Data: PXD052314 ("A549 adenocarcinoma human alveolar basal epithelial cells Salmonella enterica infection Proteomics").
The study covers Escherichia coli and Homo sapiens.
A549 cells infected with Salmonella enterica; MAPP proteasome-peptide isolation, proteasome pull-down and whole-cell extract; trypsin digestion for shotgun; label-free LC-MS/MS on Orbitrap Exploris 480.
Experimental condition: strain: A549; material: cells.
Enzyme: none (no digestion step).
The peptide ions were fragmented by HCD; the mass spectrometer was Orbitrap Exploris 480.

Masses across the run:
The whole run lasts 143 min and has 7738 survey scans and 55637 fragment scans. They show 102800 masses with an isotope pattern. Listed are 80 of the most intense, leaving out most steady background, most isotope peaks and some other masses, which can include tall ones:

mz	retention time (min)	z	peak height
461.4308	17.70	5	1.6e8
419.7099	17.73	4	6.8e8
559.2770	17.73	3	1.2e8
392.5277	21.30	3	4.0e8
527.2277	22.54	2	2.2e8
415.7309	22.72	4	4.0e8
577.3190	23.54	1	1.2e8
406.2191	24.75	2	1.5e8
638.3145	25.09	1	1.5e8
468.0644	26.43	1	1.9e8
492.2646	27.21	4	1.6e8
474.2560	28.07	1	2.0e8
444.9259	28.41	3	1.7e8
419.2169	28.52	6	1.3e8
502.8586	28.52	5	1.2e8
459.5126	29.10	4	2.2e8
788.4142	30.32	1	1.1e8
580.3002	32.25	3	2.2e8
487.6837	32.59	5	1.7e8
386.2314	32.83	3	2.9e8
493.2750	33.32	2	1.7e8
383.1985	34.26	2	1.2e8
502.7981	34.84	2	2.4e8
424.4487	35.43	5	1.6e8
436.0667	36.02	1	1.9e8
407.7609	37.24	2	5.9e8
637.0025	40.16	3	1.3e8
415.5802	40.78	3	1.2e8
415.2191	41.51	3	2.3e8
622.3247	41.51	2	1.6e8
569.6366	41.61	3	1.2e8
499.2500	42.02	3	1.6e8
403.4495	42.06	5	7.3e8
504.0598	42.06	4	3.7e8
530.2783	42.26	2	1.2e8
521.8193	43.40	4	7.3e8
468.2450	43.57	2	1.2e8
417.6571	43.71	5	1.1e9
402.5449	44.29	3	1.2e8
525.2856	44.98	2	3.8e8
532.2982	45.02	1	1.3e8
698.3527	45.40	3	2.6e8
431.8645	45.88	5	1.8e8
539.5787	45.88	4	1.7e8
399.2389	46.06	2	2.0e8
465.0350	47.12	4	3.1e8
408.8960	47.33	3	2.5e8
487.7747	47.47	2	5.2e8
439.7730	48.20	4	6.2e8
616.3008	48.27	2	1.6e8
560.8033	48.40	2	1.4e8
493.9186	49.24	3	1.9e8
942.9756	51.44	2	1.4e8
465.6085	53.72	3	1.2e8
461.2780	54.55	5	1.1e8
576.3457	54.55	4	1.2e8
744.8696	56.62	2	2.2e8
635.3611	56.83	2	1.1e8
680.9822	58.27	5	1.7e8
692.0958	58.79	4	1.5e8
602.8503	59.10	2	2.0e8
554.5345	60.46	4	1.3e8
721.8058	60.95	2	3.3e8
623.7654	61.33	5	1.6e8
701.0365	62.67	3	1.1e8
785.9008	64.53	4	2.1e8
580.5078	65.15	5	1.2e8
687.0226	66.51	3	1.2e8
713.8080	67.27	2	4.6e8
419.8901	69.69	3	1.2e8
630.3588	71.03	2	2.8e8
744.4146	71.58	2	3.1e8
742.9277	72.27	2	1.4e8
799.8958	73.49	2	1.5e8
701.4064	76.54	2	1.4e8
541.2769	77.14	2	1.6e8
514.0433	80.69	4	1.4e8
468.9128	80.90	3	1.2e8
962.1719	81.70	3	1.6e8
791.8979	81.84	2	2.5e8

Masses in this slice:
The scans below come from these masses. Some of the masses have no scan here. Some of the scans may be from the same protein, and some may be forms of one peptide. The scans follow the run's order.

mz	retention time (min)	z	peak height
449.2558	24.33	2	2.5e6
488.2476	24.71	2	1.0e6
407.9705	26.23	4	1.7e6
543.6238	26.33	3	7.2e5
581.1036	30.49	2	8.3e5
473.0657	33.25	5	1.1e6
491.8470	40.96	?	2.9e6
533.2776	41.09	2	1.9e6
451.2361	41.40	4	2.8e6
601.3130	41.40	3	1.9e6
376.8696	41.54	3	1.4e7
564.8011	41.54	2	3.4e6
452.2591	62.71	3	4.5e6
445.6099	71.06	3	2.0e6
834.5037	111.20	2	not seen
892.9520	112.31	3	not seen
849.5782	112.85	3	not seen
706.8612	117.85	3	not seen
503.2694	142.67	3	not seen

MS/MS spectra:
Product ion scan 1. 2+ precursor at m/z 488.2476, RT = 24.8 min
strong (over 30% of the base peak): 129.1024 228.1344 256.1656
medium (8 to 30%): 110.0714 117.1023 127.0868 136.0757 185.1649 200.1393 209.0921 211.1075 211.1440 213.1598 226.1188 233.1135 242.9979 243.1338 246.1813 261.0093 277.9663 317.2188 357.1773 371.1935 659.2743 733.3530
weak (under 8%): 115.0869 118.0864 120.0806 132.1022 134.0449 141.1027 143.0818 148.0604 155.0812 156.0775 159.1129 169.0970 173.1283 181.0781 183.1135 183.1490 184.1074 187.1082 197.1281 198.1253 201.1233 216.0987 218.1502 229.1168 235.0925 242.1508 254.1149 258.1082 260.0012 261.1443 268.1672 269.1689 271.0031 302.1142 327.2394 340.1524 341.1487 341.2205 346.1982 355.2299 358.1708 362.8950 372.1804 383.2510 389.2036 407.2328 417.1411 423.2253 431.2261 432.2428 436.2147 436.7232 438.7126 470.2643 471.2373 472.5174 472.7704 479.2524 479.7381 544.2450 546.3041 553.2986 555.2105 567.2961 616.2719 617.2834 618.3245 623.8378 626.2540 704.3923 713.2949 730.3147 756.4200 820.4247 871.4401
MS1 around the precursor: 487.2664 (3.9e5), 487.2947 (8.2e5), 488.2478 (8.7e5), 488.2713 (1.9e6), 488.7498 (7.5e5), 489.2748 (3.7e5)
Sequence: NKDWDAKV - 90%
Protein: Egl nine homolog 1 (EGLN1, Q9GZT9)
Annotation:
mz,ion
118.0864,y1
226.1188,b2-NH3
246.1813,y2
317.2188,y3
341.1487,b3-NH3
358.1708,b3
431.2261,y7^2+
432.2428,y4
479.7381,prec-NH3^2+
544.2450,b4
618.3245,y5
659.2743,b5
713.2949,b6-NH3
730.3147,b6
733.3530,y6

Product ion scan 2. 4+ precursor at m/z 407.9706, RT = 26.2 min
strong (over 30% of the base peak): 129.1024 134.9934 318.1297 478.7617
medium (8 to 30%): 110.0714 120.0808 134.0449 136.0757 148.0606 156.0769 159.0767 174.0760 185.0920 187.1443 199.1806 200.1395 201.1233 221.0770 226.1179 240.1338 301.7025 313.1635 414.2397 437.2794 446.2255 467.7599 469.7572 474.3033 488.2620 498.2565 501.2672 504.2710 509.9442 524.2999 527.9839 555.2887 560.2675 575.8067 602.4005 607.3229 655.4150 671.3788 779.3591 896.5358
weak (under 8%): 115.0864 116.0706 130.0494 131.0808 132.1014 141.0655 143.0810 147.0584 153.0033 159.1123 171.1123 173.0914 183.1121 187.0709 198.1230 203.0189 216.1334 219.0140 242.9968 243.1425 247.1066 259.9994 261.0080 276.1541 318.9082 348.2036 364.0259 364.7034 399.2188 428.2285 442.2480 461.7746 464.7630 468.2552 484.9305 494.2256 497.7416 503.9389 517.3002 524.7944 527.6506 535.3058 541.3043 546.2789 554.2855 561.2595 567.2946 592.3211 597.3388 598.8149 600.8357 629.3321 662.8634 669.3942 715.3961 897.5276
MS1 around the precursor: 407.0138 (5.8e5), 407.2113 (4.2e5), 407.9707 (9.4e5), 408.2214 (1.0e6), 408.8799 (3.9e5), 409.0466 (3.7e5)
Sequence: TGEKGVRVELNKPSD - 99%
Protein: Egl nine homolog 1 (EGLN1, Q9GZT9)
Annotation:
mz,ion
131.0808,a2
134.0449,y1
141.0655,b2-H2O
159.0767,b2
221.0770,y2
318.1297,y3
364.7034,b7^2+
414.2397,b8^2+
446.2255,y4
469.7572,b9-H2O^2+
478.7617,b9^2+
509.9442,y14^3+
535.3058,b10^2+
560.2675,y5
592.3211,b11^2+
598.8149,y11-NH3^2+
662.8634,y12-NH3^2+
671.3788,y12^2+

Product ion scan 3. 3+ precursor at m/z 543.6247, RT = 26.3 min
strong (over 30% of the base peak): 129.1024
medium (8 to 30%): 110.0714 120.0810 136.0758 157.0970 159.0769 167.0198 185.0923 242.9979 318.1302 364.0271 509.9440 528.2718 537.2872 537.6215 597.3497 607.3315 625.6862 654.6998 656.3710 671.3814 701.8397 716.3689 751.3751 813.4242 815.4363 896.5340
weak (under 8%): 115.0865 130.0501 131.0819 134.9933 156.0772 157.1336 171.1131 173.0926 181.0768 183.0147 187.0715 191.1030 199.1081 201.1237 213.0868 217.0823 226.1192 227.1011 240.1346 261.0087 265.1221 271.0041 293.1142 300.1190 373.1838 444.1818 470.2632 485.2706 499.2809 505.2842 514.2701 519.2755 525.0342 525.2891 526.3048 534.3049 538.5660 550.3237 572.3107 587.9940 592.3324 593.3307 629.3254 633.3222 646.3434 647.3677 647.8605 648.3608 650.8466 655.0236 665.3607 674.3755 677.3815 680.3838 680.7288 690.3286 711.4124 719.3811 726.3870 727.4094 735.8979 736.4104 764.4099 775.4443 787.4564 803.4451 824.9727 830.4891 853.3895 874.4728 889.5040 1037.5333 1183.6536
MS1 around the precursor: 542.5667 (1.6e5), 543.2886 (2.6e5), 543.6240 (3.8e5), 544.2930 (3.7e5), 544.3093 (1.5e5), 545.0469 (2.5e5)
Same neutral mass as scan 2, in a different charge state and at about the same time. Recurring here: scan 2's b2, b11^2+, y3, y12^2+ and y14^3+.
Sequence: TGEKGVRVELNKPSD - 99%
Protein: Egl nine homolog 1 (EGLN1, Q9GZT9)
Annotation:
mz,ion
131.0819,a2
159.0769,b2
300.1190,y3-H2O
318.1302,y3
509.9440,y14^3+
526.3048,b10-H2O^2+
537.6215,prec-H2O^3+
572.3107,b6
592.3324,b11^2+
607.3315,y11^2+
647.3677,b12-H2O^2+
647.8605,b12-NH3^2+
648.3608,b12-NH3^2+ isotope
656.3710,b12^2+
671.3814,y12^2+
735.8979,y13^2+
764.4099,y14^2+
1183.6536,b11

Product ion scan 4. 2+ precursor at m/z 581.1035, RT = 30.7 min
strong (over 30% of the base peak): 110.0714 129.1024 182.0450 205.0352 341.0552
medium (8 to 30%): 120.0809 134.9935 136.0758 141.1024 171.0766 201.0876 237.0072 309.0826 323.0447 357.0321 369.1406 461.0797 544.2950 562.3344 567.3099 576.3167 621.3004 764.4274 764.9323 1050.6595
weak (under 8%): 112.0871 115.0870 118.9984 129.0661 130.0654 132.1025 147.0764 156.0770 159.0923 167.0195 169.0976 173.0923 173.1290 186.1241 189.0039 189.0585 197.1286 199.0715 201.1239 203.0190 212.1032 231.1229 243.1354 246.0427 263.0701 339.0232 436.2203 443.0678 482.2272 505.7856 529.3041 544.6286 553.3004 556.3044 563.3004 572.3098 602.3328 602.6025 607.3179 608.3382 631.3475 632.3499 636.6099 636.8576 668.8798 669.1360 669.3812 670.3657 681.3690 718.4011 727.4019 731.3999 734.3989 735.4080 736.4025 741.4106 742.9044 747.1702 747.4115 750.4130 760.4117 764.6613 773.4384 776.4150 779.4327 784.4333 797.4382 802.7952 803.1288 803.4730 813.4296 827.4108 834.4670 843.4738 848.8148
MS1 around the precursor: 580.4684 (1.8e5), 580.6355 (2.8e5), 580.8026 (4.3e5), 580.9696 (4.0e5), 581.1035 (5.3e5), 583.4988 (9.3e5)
Sequence: not identified

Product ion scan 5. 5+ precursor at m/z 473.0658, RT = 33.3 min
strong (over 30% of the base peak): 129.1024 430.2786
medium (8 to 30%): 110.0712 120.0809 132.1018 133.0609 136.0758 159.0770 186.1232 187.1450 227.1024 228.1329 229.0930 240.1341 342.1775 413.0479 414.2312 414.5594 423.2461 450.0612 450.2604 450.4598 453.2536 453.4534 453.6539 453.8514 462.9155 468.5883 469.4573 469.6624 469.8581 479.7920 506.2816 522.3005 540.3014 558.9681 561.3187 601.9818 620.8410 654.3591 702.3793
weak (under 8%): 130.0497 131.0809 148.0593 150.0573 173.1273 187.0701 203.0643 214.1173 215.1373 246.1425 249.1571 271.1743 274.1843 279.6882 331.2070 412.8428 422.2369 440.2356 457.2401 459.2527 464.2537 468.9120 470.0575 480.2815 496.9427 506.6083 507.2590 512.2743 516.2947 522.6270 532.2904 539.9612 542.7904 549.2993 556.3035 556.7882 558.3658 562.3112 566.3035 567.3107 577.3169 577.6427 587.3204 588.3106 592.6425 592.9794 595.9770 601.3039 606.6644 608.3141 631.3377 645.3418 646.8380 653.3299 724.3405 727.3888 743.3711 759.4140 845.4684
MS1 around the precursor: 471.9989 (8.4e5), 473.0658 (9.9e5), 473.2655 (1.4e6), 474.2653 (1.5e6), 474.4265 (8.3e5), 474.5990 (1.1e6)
Sequence: DADERARAKVKYLTGEKGVRV - 99%
Protein: Egl nine homolog 1 (EGLN1, Q9GZT9)
Annotation:
mz,ion
136.0758,Y immonium
159.0770,a2
187.0701,b2
271.1743,y5-NH3^2+
274.1843,y2
279.6882,y5^2+
414.2312,b11^3+
423.2461,y8^2+
430.2786,y4
450.0612,y20^5+
450.2604,y20^5+ isotope
450.4598,y20^5+ 2nd isotope
468.5883,b12^3+
469.4573,prec-H2O^5+
469.6624,prec-NH3^5+
479.7920,y9^2+
506.2816,b13^3+
507.2590,b9^2+
539.9612,b14^3+
556.7882,b10^2+
558.3658,y5
558.9681,b15^3+
561.3187,y10^2+
601.9818,b16^3+
620.8410,b11^2+
702.3793,b12^2+
845.4684,y8

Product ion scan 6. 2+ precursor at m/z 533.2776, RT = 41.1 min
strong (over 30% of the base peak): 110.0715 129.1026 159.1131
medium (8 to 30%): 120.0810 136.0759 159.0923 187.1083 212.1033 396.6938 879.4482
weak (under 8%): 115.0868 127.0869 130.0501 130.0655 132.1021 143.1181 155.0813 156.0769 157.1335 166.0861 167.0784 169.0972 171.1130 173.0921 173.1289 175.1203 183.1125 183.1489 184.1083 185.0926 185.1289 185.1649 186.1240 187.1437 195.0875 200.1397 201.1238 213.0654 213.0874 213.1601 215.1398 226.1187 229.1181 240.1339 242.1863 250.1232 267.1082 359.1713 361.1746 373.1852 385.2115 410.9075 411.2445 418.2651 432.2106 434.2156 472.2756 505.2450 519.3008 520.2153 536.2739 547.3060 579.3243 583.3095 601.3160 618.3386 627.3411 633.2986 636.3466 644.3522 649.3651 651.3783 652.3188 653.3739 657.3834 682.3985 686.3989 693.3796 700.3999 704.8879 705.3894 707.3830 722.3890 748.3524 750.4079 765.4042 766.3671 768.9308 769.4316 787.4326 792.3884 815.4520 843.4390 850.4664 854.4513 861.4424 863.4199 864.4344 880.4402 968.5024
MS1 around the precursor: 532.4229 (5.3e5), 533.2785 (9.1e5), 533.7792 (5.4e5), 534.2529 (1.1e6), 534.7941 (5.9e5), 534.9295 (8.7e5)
Sequence: PNFAGPHAALA - 99%
Protein: Eukaryotic translation initiation factor 2A (EIF2A, Q9BY44)
Annotation:
mz,ion
110.0715,H immonium
120.0810,F immonium
184.1083,a2
185.1289,y2-H2O
212.1033,b2
226.1187,int AGP
359.1713,b3
361.1746,b7^2+
373.1852,int FAGP
396.6938,b8^2+
432.2106,b9^2+
579.3243,y6
636.3466,y7
707.3830,y8
854.4513,y9
863.4199,b9
968.5024,y10

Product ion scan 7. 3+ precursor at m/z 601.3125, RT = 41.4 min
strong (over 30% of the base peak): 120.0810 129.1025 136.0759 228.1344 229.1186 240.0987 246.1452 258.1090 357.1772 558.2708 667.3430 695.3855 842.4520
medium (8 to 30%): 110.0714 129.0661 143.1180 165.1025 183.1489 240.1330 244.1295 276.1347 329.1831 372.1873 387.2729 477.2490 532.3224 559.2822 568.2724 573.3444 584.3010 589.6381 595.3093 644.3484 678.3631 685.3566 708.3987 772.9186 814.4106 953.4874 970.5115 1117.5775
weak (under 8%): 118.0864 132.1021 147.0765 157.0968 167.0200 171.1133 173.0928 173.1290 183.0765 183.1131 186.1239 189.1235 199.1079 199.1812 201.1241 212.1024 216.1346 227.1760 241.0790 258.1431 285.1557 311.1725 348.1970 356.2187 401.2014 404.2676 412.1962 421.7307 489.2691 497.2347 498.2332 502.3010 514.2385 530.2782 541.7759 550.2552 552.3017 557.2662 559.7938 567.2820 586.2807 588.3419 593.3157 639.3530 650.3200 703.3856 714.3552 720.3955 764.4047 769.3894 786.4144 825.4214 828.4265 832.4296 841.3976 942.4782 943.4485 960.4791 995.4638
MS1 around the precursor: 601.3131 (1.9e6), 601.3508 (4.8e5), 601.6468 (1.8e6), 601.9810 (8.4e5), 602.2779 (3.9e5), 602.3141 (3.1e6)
Sequence: EQEKAVFQFYQRTK - 99%
Protein: Dual specificity protein phosphatase 23 (DUSP23, Q9BVJ7)
Annotation:
mz,ion
120.0810,F immonium
129.1025,y1-H2O
136.0759,Y immonium
143.1180,int AV-CO
171.1133,int AV
240.0987,b2-H2O
241.0790,b2-NH3
258.1090,b2
276.1347,int FQ
311.1725,int EKA-H2O
329.1831,int EKA
348.1970,y5^2+
404.2676,y3
421.7307,y6^2+
477.2490,y7-NH3^2+
497.2347,b4-H2O
532.3224,y4
568.2724,b5-H2O
586.2807,b5
595.3093,prec-H2O^3+
644.3484,y10^2+
667.3430,b6-H2O
678.3631,y5-NH3
685.3566,b6
695.3855,y5
708.3987,y11^2+
764.4047,y12-NH3^2+
769.3894,b12-NH3^2+
772.9186,y12^2+
814.4106,b7-H2O
825.4214,y6-NH3
828.4265,b13^2+
832.4296,b7
842.4520,y6
942.4782,b8-H2O
943.4485,b8-NH3
953.4874,y7-NH3
960.4791,b8
970.5115,y7
1117.5775,y8

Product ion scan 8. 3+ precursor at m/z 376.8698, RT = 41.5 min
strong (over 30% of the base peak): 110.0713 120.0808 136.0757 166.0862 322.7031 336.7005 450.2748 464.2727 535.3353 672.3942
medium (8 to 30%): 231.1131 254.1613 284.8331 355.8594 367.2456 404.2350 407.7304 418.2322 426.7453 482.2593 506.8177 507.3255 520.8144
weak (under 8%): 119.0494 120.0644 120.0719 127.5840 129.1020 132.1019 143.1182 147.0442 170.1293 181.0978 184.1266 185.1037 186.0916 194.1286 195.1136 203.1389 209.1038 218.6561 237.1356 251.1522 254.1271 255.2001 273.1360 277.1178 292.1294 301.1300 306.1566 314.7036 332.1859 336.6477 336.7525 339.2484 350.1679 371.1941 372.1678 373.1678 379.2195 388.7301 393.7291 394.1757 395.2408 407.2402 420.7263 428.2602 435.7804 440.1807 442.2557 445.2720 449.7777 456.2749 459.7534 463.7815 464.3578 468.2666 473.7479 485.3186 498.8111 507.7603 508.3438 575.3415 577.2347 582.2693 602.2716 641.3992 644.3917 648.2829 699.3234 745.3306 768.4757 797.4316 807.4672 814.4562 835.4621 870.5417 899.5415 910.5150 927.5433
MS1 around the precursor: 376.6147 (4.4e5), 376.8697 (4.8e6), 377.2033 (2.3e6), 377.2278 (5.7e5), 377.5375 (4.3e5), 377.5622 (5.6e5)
Sequence: PRLPAHYQF - 99%
Protein: Dual specificity protein phosphatase 23 (DUSP23, Q9BVJ7)
Annotation:
mz,ion
110.0713,H immonium
120.0808,F immonium
127.5840,b2^2+
136.0757,Y immonium
166.0862,y1
184.1266,b3^2+
209.1038,int AH
237.1356,b2-NH3
254.1613,b2
273.1360,int HY-CO
277.1178,y2-NH3
292.1294,int YQ
301.1300,int HY
306.1566,int PAH
336.7005,b6^2+
339.2484,a3
367.2456,b3
371.1941,prec-NH3^3+
372.1678,int AHY
373.1678,y6-NH3^2+
418.2322,b7^2+
440.1807,y3-NH3
473.7479,b8-NH3^2+
482.2593,b8^2+
507.7603,y8-NH3^2+
535.3353,b5
577.2347,y4-NH3
648.2829,y5-NH3
672.3942,b6
745.3306,y6-NH3
807.4672,a7
835.4621,b7

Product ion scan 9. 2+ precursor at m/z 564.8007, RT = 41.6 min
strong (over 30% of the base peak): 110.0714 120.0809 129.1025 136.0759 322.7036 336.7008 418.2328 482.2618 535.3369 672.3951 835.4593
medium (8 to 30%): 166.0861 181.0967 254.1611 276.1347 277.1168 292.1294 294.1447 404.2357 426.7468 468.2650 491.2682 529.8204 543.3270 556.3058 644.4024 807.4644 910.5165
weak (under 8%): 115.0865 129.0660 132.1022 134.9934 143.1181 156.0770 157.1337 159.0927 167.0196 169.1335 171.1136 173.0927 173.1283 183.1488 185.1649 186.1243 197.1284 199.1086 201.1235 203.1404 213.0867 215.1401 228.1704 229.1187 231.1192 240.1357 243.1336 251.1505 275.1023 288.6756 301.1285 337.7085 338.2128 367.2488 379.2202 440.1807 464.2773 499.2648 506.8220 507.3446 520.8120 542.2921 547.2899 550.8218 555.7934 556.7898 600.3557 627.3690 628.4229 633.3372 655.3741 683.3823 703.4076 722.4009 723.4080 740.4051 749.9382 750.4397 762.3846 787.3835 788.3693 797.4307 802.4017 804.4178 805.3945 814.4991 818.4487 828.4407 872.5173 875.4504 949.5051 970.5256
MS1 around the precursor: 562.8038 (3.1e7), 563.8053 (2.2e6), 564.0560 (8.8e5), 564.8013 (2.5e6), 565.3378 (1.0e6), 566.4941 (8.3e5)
The same neutral mass as scan 8, in a different charge state and at about the same time. Shared peaks include scan 8's b3, b5, b6, b6^2+, b7, b7^2+, b8^2+ and y1.
Sequence: PRLPAHYQF - 99%
Protein: Dual specificity protein phosphatase 23 (DUSP23, Q9BVJ7)
Annotation:
mz,ion
110.0714,H immonium
120.0809,F immonium
136.0759,Y immonium
166.0861,y1
254.1611,b2
276.1347,y2-H2O
277.1168,y2-NH3
292.1294,int YQ
294.1447,y2
301.1285,int HY
336.7008,b6^2+
367.2488,b3
418.2328,b7^2+
440.1807,y3-NH3
482.2618,b8^2+
507.3446,a5
535.3369,b5
555.7934,prec-H2O^2+
644.4024,a6
655.3741,b6-NH3
672.3951,b6
807.4644,a7
835.4593,b7
875.4504,y7

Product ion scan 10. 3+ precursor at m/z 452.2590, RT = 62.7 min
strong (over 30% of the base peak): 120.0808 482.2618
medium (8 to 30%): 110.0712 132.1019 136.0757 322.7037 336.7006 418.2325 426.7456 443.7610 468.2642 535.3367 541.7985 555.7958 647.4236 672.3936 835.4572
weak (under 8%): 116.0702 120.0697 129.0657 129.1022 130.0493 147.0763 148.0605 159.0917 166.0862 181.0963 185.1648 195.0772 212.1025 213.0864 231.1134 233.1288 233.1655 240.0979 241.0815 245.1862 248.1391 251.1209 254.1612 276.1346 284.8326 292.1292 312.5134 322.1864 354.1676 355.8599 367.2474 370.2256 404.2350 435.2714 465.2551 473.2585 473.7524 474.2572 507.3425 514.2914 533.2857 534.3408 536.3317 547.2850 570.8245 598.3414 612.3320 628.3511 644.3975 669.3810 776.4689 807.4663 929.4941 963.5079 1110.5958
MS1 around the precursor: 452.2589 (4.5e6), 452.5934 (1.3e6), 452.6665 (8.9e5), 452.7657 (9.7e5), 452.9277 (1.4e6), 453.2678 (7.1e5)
Compared with scan 8, the neutral mass is about 226.17 Da heavier. The peaks in common include scan 8's b2, b3, b5, b6, b6^2+, b7, b7^2+ and b8^2+.
Sequence: PRLPAHYQFLL - 99%
Protein: Dual specificity protein phosphatase 23 (DUSP23, Q9BVJ7)
Annotation:
mz,ion
110.0712,H immonium
120.0808,F immonium
132.1019,y1
136.0757,Y immonium
245.1862,y2
248.1391,int QF-CO
254.1612,b2
276.1346,int QF
292.1292,int YQ
336.7006,b6^2+
367.2474,b3
418.2325,b7^2+
473.2585,b8-H2O^2+
473.7524,b8-NH3^2+
474.2572,b8-NH3^2+ isotope
482.2618,b8^2+
507.3425,a5
535.3367,b5
547.2850,b9-NH3^2+
555.7958,b9^2+
612.3320,b10^2+
644.3975,a6
672.3936,b6
807.4663,a7
835.4572,b7
963.5079,b8

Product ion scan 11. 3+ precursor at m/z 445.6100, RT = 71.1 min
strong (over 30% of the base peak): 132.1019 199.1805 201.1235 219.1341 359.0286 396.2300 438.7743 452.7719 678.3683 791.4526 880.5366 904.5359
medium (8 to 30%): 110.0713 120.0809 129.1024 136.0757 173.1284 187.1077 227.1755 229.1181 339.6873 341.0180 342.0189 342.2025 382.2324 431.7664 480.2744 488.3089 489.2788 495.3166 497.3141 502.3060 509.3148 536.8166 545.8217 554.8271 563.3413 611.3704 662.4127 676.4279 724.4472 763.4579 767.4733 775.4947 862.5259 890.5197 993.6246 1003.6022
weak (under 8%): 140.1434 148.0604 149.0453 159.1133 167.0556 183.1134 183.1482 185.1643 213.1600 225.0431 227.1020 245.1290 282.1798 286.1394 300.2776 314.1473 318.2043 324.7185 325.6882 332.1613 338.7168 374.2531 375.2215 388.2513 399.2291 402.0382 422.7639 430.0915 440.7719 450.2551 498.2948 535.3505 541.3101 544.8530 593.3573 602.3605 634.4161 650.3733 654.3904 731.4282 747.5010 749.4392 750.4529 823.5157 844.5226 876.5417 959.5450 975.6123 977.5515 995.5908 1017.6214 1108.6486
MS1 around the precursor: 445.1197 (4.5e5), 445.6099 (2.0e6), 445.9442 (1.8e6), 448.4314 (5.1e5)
Sequence: LLDLGVRHLVSL - 99%
Protein: Dual specificity protein phosphatase 23 (DUSP23, Q9BVJ7)
Annotation:
mz,ion
110.0713,H immonium
132.1019,y1
159.1133,int VS-CO
185.1643,int LV-CO
187.1077,int VS
199.1805,a2
201.1235,y2-H2O
213.1600,int LV
219.1341,y2
227.1755,b2
229.1181,int LD
286.1394,int DLG
318.2043,y3
342.2025,b3
431.7664,y8-H2O^2+
440.7719,y8^2+
450.2551,int GVRH
452.7719,b8^2+
488.3089,y9-H2O^2+
497.3141,y9^2+
509.3148,b9^2+
545.8217,y10-H2O^2+
554.8271,y10^2+
602.3605,b11^2+
611.3704,b6
724.4472,y6
750.4529,b7-NH3
767.4733,b7
823.5157,y7
862.5259,y8-H2O
876.5417,a8
880.5366,y8
904.5359,b8
975.6123,y9-H2O
993.6246,y9
1017.6214,b9
1108.6486,y10

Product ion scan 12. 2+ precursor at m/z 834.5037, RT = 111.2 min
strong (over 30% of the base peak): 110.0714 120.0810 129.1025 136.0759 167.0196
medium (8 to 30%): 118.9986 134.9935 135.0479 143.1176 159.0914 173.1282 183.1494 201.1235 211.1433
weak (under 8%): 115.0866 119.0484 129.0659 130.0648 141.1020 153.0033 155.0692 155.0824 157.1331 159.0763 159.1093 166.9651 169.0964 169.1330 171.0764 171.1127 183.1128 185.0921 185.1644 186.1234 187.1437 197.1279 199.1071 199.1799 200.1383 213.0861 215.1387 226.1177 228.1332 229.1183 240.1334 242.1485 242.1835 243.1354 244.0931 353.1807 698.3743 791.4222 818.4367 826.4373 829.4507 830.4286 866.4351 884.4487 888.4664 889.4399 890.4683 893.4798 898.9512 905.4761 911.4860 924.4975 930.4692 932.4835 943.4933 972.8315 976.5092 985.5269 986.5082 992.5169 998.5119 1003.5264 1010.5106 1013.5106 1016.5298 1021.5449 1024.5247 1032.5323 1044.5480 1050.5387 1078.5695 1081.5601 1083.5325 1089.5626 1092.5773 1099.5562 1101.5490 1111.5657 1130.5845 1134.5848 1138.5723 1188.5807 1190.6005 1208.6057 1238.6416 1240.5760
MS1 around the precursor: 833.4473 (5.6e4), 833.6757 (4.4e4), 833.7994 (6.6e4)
Sequence: not identified

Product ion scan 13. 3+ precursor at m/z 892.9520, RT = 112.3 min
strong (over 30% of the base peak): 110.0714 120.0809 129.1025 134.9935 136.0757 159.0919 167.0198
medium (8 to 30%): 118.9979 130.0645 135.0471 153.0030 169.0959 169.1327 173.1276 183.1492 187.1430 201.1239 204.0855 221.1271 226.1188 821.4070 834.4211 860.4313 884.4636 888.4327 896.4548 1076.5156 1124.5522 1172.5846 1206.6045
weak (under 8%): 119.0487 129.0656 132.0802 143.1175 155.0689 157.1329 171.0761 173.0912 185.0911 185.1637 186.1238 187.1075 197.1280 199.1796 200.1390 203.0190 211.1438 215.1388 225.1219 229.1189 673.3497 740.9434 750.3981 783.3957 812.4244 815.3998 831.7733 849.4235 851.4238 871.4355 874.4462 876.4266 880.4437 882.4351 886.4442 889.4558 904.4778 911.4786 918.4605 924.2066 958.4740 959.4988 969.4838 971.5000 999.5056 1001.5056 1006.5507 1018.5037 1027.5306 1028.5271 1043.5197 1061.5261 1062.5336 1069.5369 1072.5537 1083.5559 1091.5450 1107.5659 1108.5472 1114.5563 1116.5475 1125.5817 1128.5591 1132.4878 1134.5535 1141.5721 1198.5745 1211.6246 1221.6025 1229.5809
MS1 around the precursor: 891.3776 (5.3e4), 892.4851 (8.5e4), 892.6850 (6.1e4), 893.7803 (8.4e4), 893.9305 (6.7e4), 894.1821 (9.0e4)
Sequence: unassigned

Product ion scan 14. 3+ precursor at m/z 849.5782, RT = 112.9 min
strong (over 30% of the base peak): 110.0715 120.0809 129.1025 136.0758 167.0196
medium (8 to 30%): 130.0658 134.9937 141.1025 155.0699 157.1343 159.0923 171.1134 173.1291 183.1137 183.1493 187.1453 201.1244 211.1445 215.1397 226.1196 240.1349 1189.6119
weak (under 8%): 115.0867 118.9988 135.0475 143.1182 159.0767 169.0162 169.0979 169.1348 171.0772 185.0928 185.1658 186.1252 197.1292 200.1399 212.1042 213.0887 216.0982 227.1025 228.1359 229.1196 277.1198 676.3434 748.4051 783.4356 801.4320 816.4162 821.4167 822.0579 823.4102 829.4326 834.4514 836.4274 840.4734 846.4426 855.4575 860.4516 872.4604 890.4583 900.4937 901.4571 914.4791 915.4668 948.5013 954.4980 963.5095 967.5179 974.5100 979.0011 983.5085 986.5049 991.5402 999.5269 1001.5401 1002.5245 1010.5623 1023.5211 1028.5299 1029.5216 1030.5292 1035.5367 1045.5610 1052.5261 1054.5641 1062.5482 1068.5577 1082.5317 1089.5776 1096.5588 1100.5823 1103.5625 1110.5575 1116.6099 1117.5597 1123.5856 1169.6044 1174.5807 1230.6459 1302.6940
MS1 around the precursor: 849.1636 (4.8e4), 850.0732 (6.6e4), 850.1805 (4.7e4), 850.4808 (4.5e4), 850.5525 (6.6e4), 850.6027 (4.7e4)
Sequence: no reliable match

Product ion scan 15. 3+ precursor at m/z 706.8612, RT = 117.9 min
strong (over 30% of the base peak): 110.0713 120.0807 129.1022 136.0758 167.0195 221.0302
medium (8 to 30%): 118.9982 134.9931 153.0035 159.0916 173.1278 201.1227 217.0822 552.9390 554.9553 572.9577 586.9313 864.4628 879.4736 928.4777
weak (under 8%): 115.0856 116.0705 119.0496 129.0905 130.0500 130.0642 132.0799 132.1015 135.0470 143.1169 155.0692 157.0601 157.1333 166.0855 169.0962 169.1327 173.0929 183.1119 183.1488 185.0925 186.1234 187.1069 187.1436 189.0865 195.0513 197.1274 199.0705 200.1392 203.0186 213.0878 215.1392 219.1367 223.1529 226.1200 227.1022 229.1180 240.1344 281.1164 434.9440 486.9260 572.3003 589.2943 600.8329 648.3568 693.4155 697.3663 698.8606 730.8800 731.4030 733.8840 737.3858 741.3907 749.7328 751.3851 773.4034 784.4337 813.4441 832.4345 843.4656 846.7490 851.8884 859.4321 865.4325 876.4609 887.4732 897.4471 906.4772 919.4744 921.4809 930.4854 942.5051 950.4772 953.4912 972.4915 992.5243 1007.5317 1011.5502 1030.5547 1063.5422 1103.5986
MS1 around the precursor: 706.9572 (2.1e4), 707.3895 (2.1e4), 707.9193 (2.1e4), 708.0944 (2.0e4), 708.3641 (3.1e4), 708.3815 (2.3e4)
Sequence: no reliable match

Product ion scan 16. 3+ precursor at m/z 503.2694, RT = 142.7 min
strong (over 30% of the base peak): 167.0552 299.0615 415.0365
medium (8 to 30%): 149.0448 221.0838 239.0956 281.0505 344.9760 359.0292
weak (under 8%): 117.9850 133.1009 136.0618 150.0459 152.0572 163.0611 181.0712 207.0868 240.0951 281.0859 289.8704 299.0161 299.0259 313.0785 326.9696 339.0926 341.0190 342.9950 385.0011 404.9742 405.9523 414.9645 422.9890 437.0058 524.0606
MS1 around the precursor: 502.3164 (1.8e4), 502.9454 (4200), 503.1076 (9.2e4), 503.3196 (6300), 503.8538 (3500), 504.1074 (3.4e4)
Sequence: none found

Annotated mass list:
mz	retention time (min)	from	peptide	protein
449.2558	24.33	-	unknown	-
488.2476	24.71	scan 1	NKDWDAKV	EGLN1
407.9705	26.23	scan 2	TGEKGVRVELNKPSD	EGLN1
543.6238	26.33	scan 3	TGEKGVRVELNKPSD	EGLN1
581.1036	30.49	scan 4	unknown	-
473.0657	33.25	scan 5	DADERARAKVKYLTGEKGVRV	EGLN1
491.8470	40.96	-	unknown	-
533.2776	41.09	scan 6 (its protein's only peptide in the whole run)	PNFAGPHAALA	EIF2A (rests on one peptide)
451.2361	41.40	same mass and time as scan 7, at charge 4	EQEKAVFQFYQRTK	DUSP23
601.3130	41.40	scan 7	EQEKAVFQFYQRTK	DUSP23
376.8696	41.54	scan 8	PRLPAHYQF	DUSP23
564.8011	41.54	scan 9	PRLPAHYQF	DUSP23
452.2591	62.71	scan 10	PRLPAHYQFLL	DUSP23
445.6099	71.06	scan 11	LLDLGVRHLVSL	DUSP23
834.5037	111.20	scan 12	unknown	-
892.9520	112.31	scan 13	unknown	-
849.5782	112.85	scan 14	unknown	-
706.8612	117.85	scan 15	unknown	-
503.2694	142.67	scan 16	unknown	-

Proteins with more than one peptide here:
- Scans 1, 2, 3 and 5: 3 peptides of Egl nine homolog 1 (EGLN1, Q9GZT9). These scans cover residues 331-338 and 392-419 of its 426 residues.
- Scans 7, 8, 9, 10 and 11: 4 peptides of Dual specificity protein phosphatase 23 (DUSP23, Q9BVJ7). These scans cover residues 22-42 and 137-150 of its 150 residues.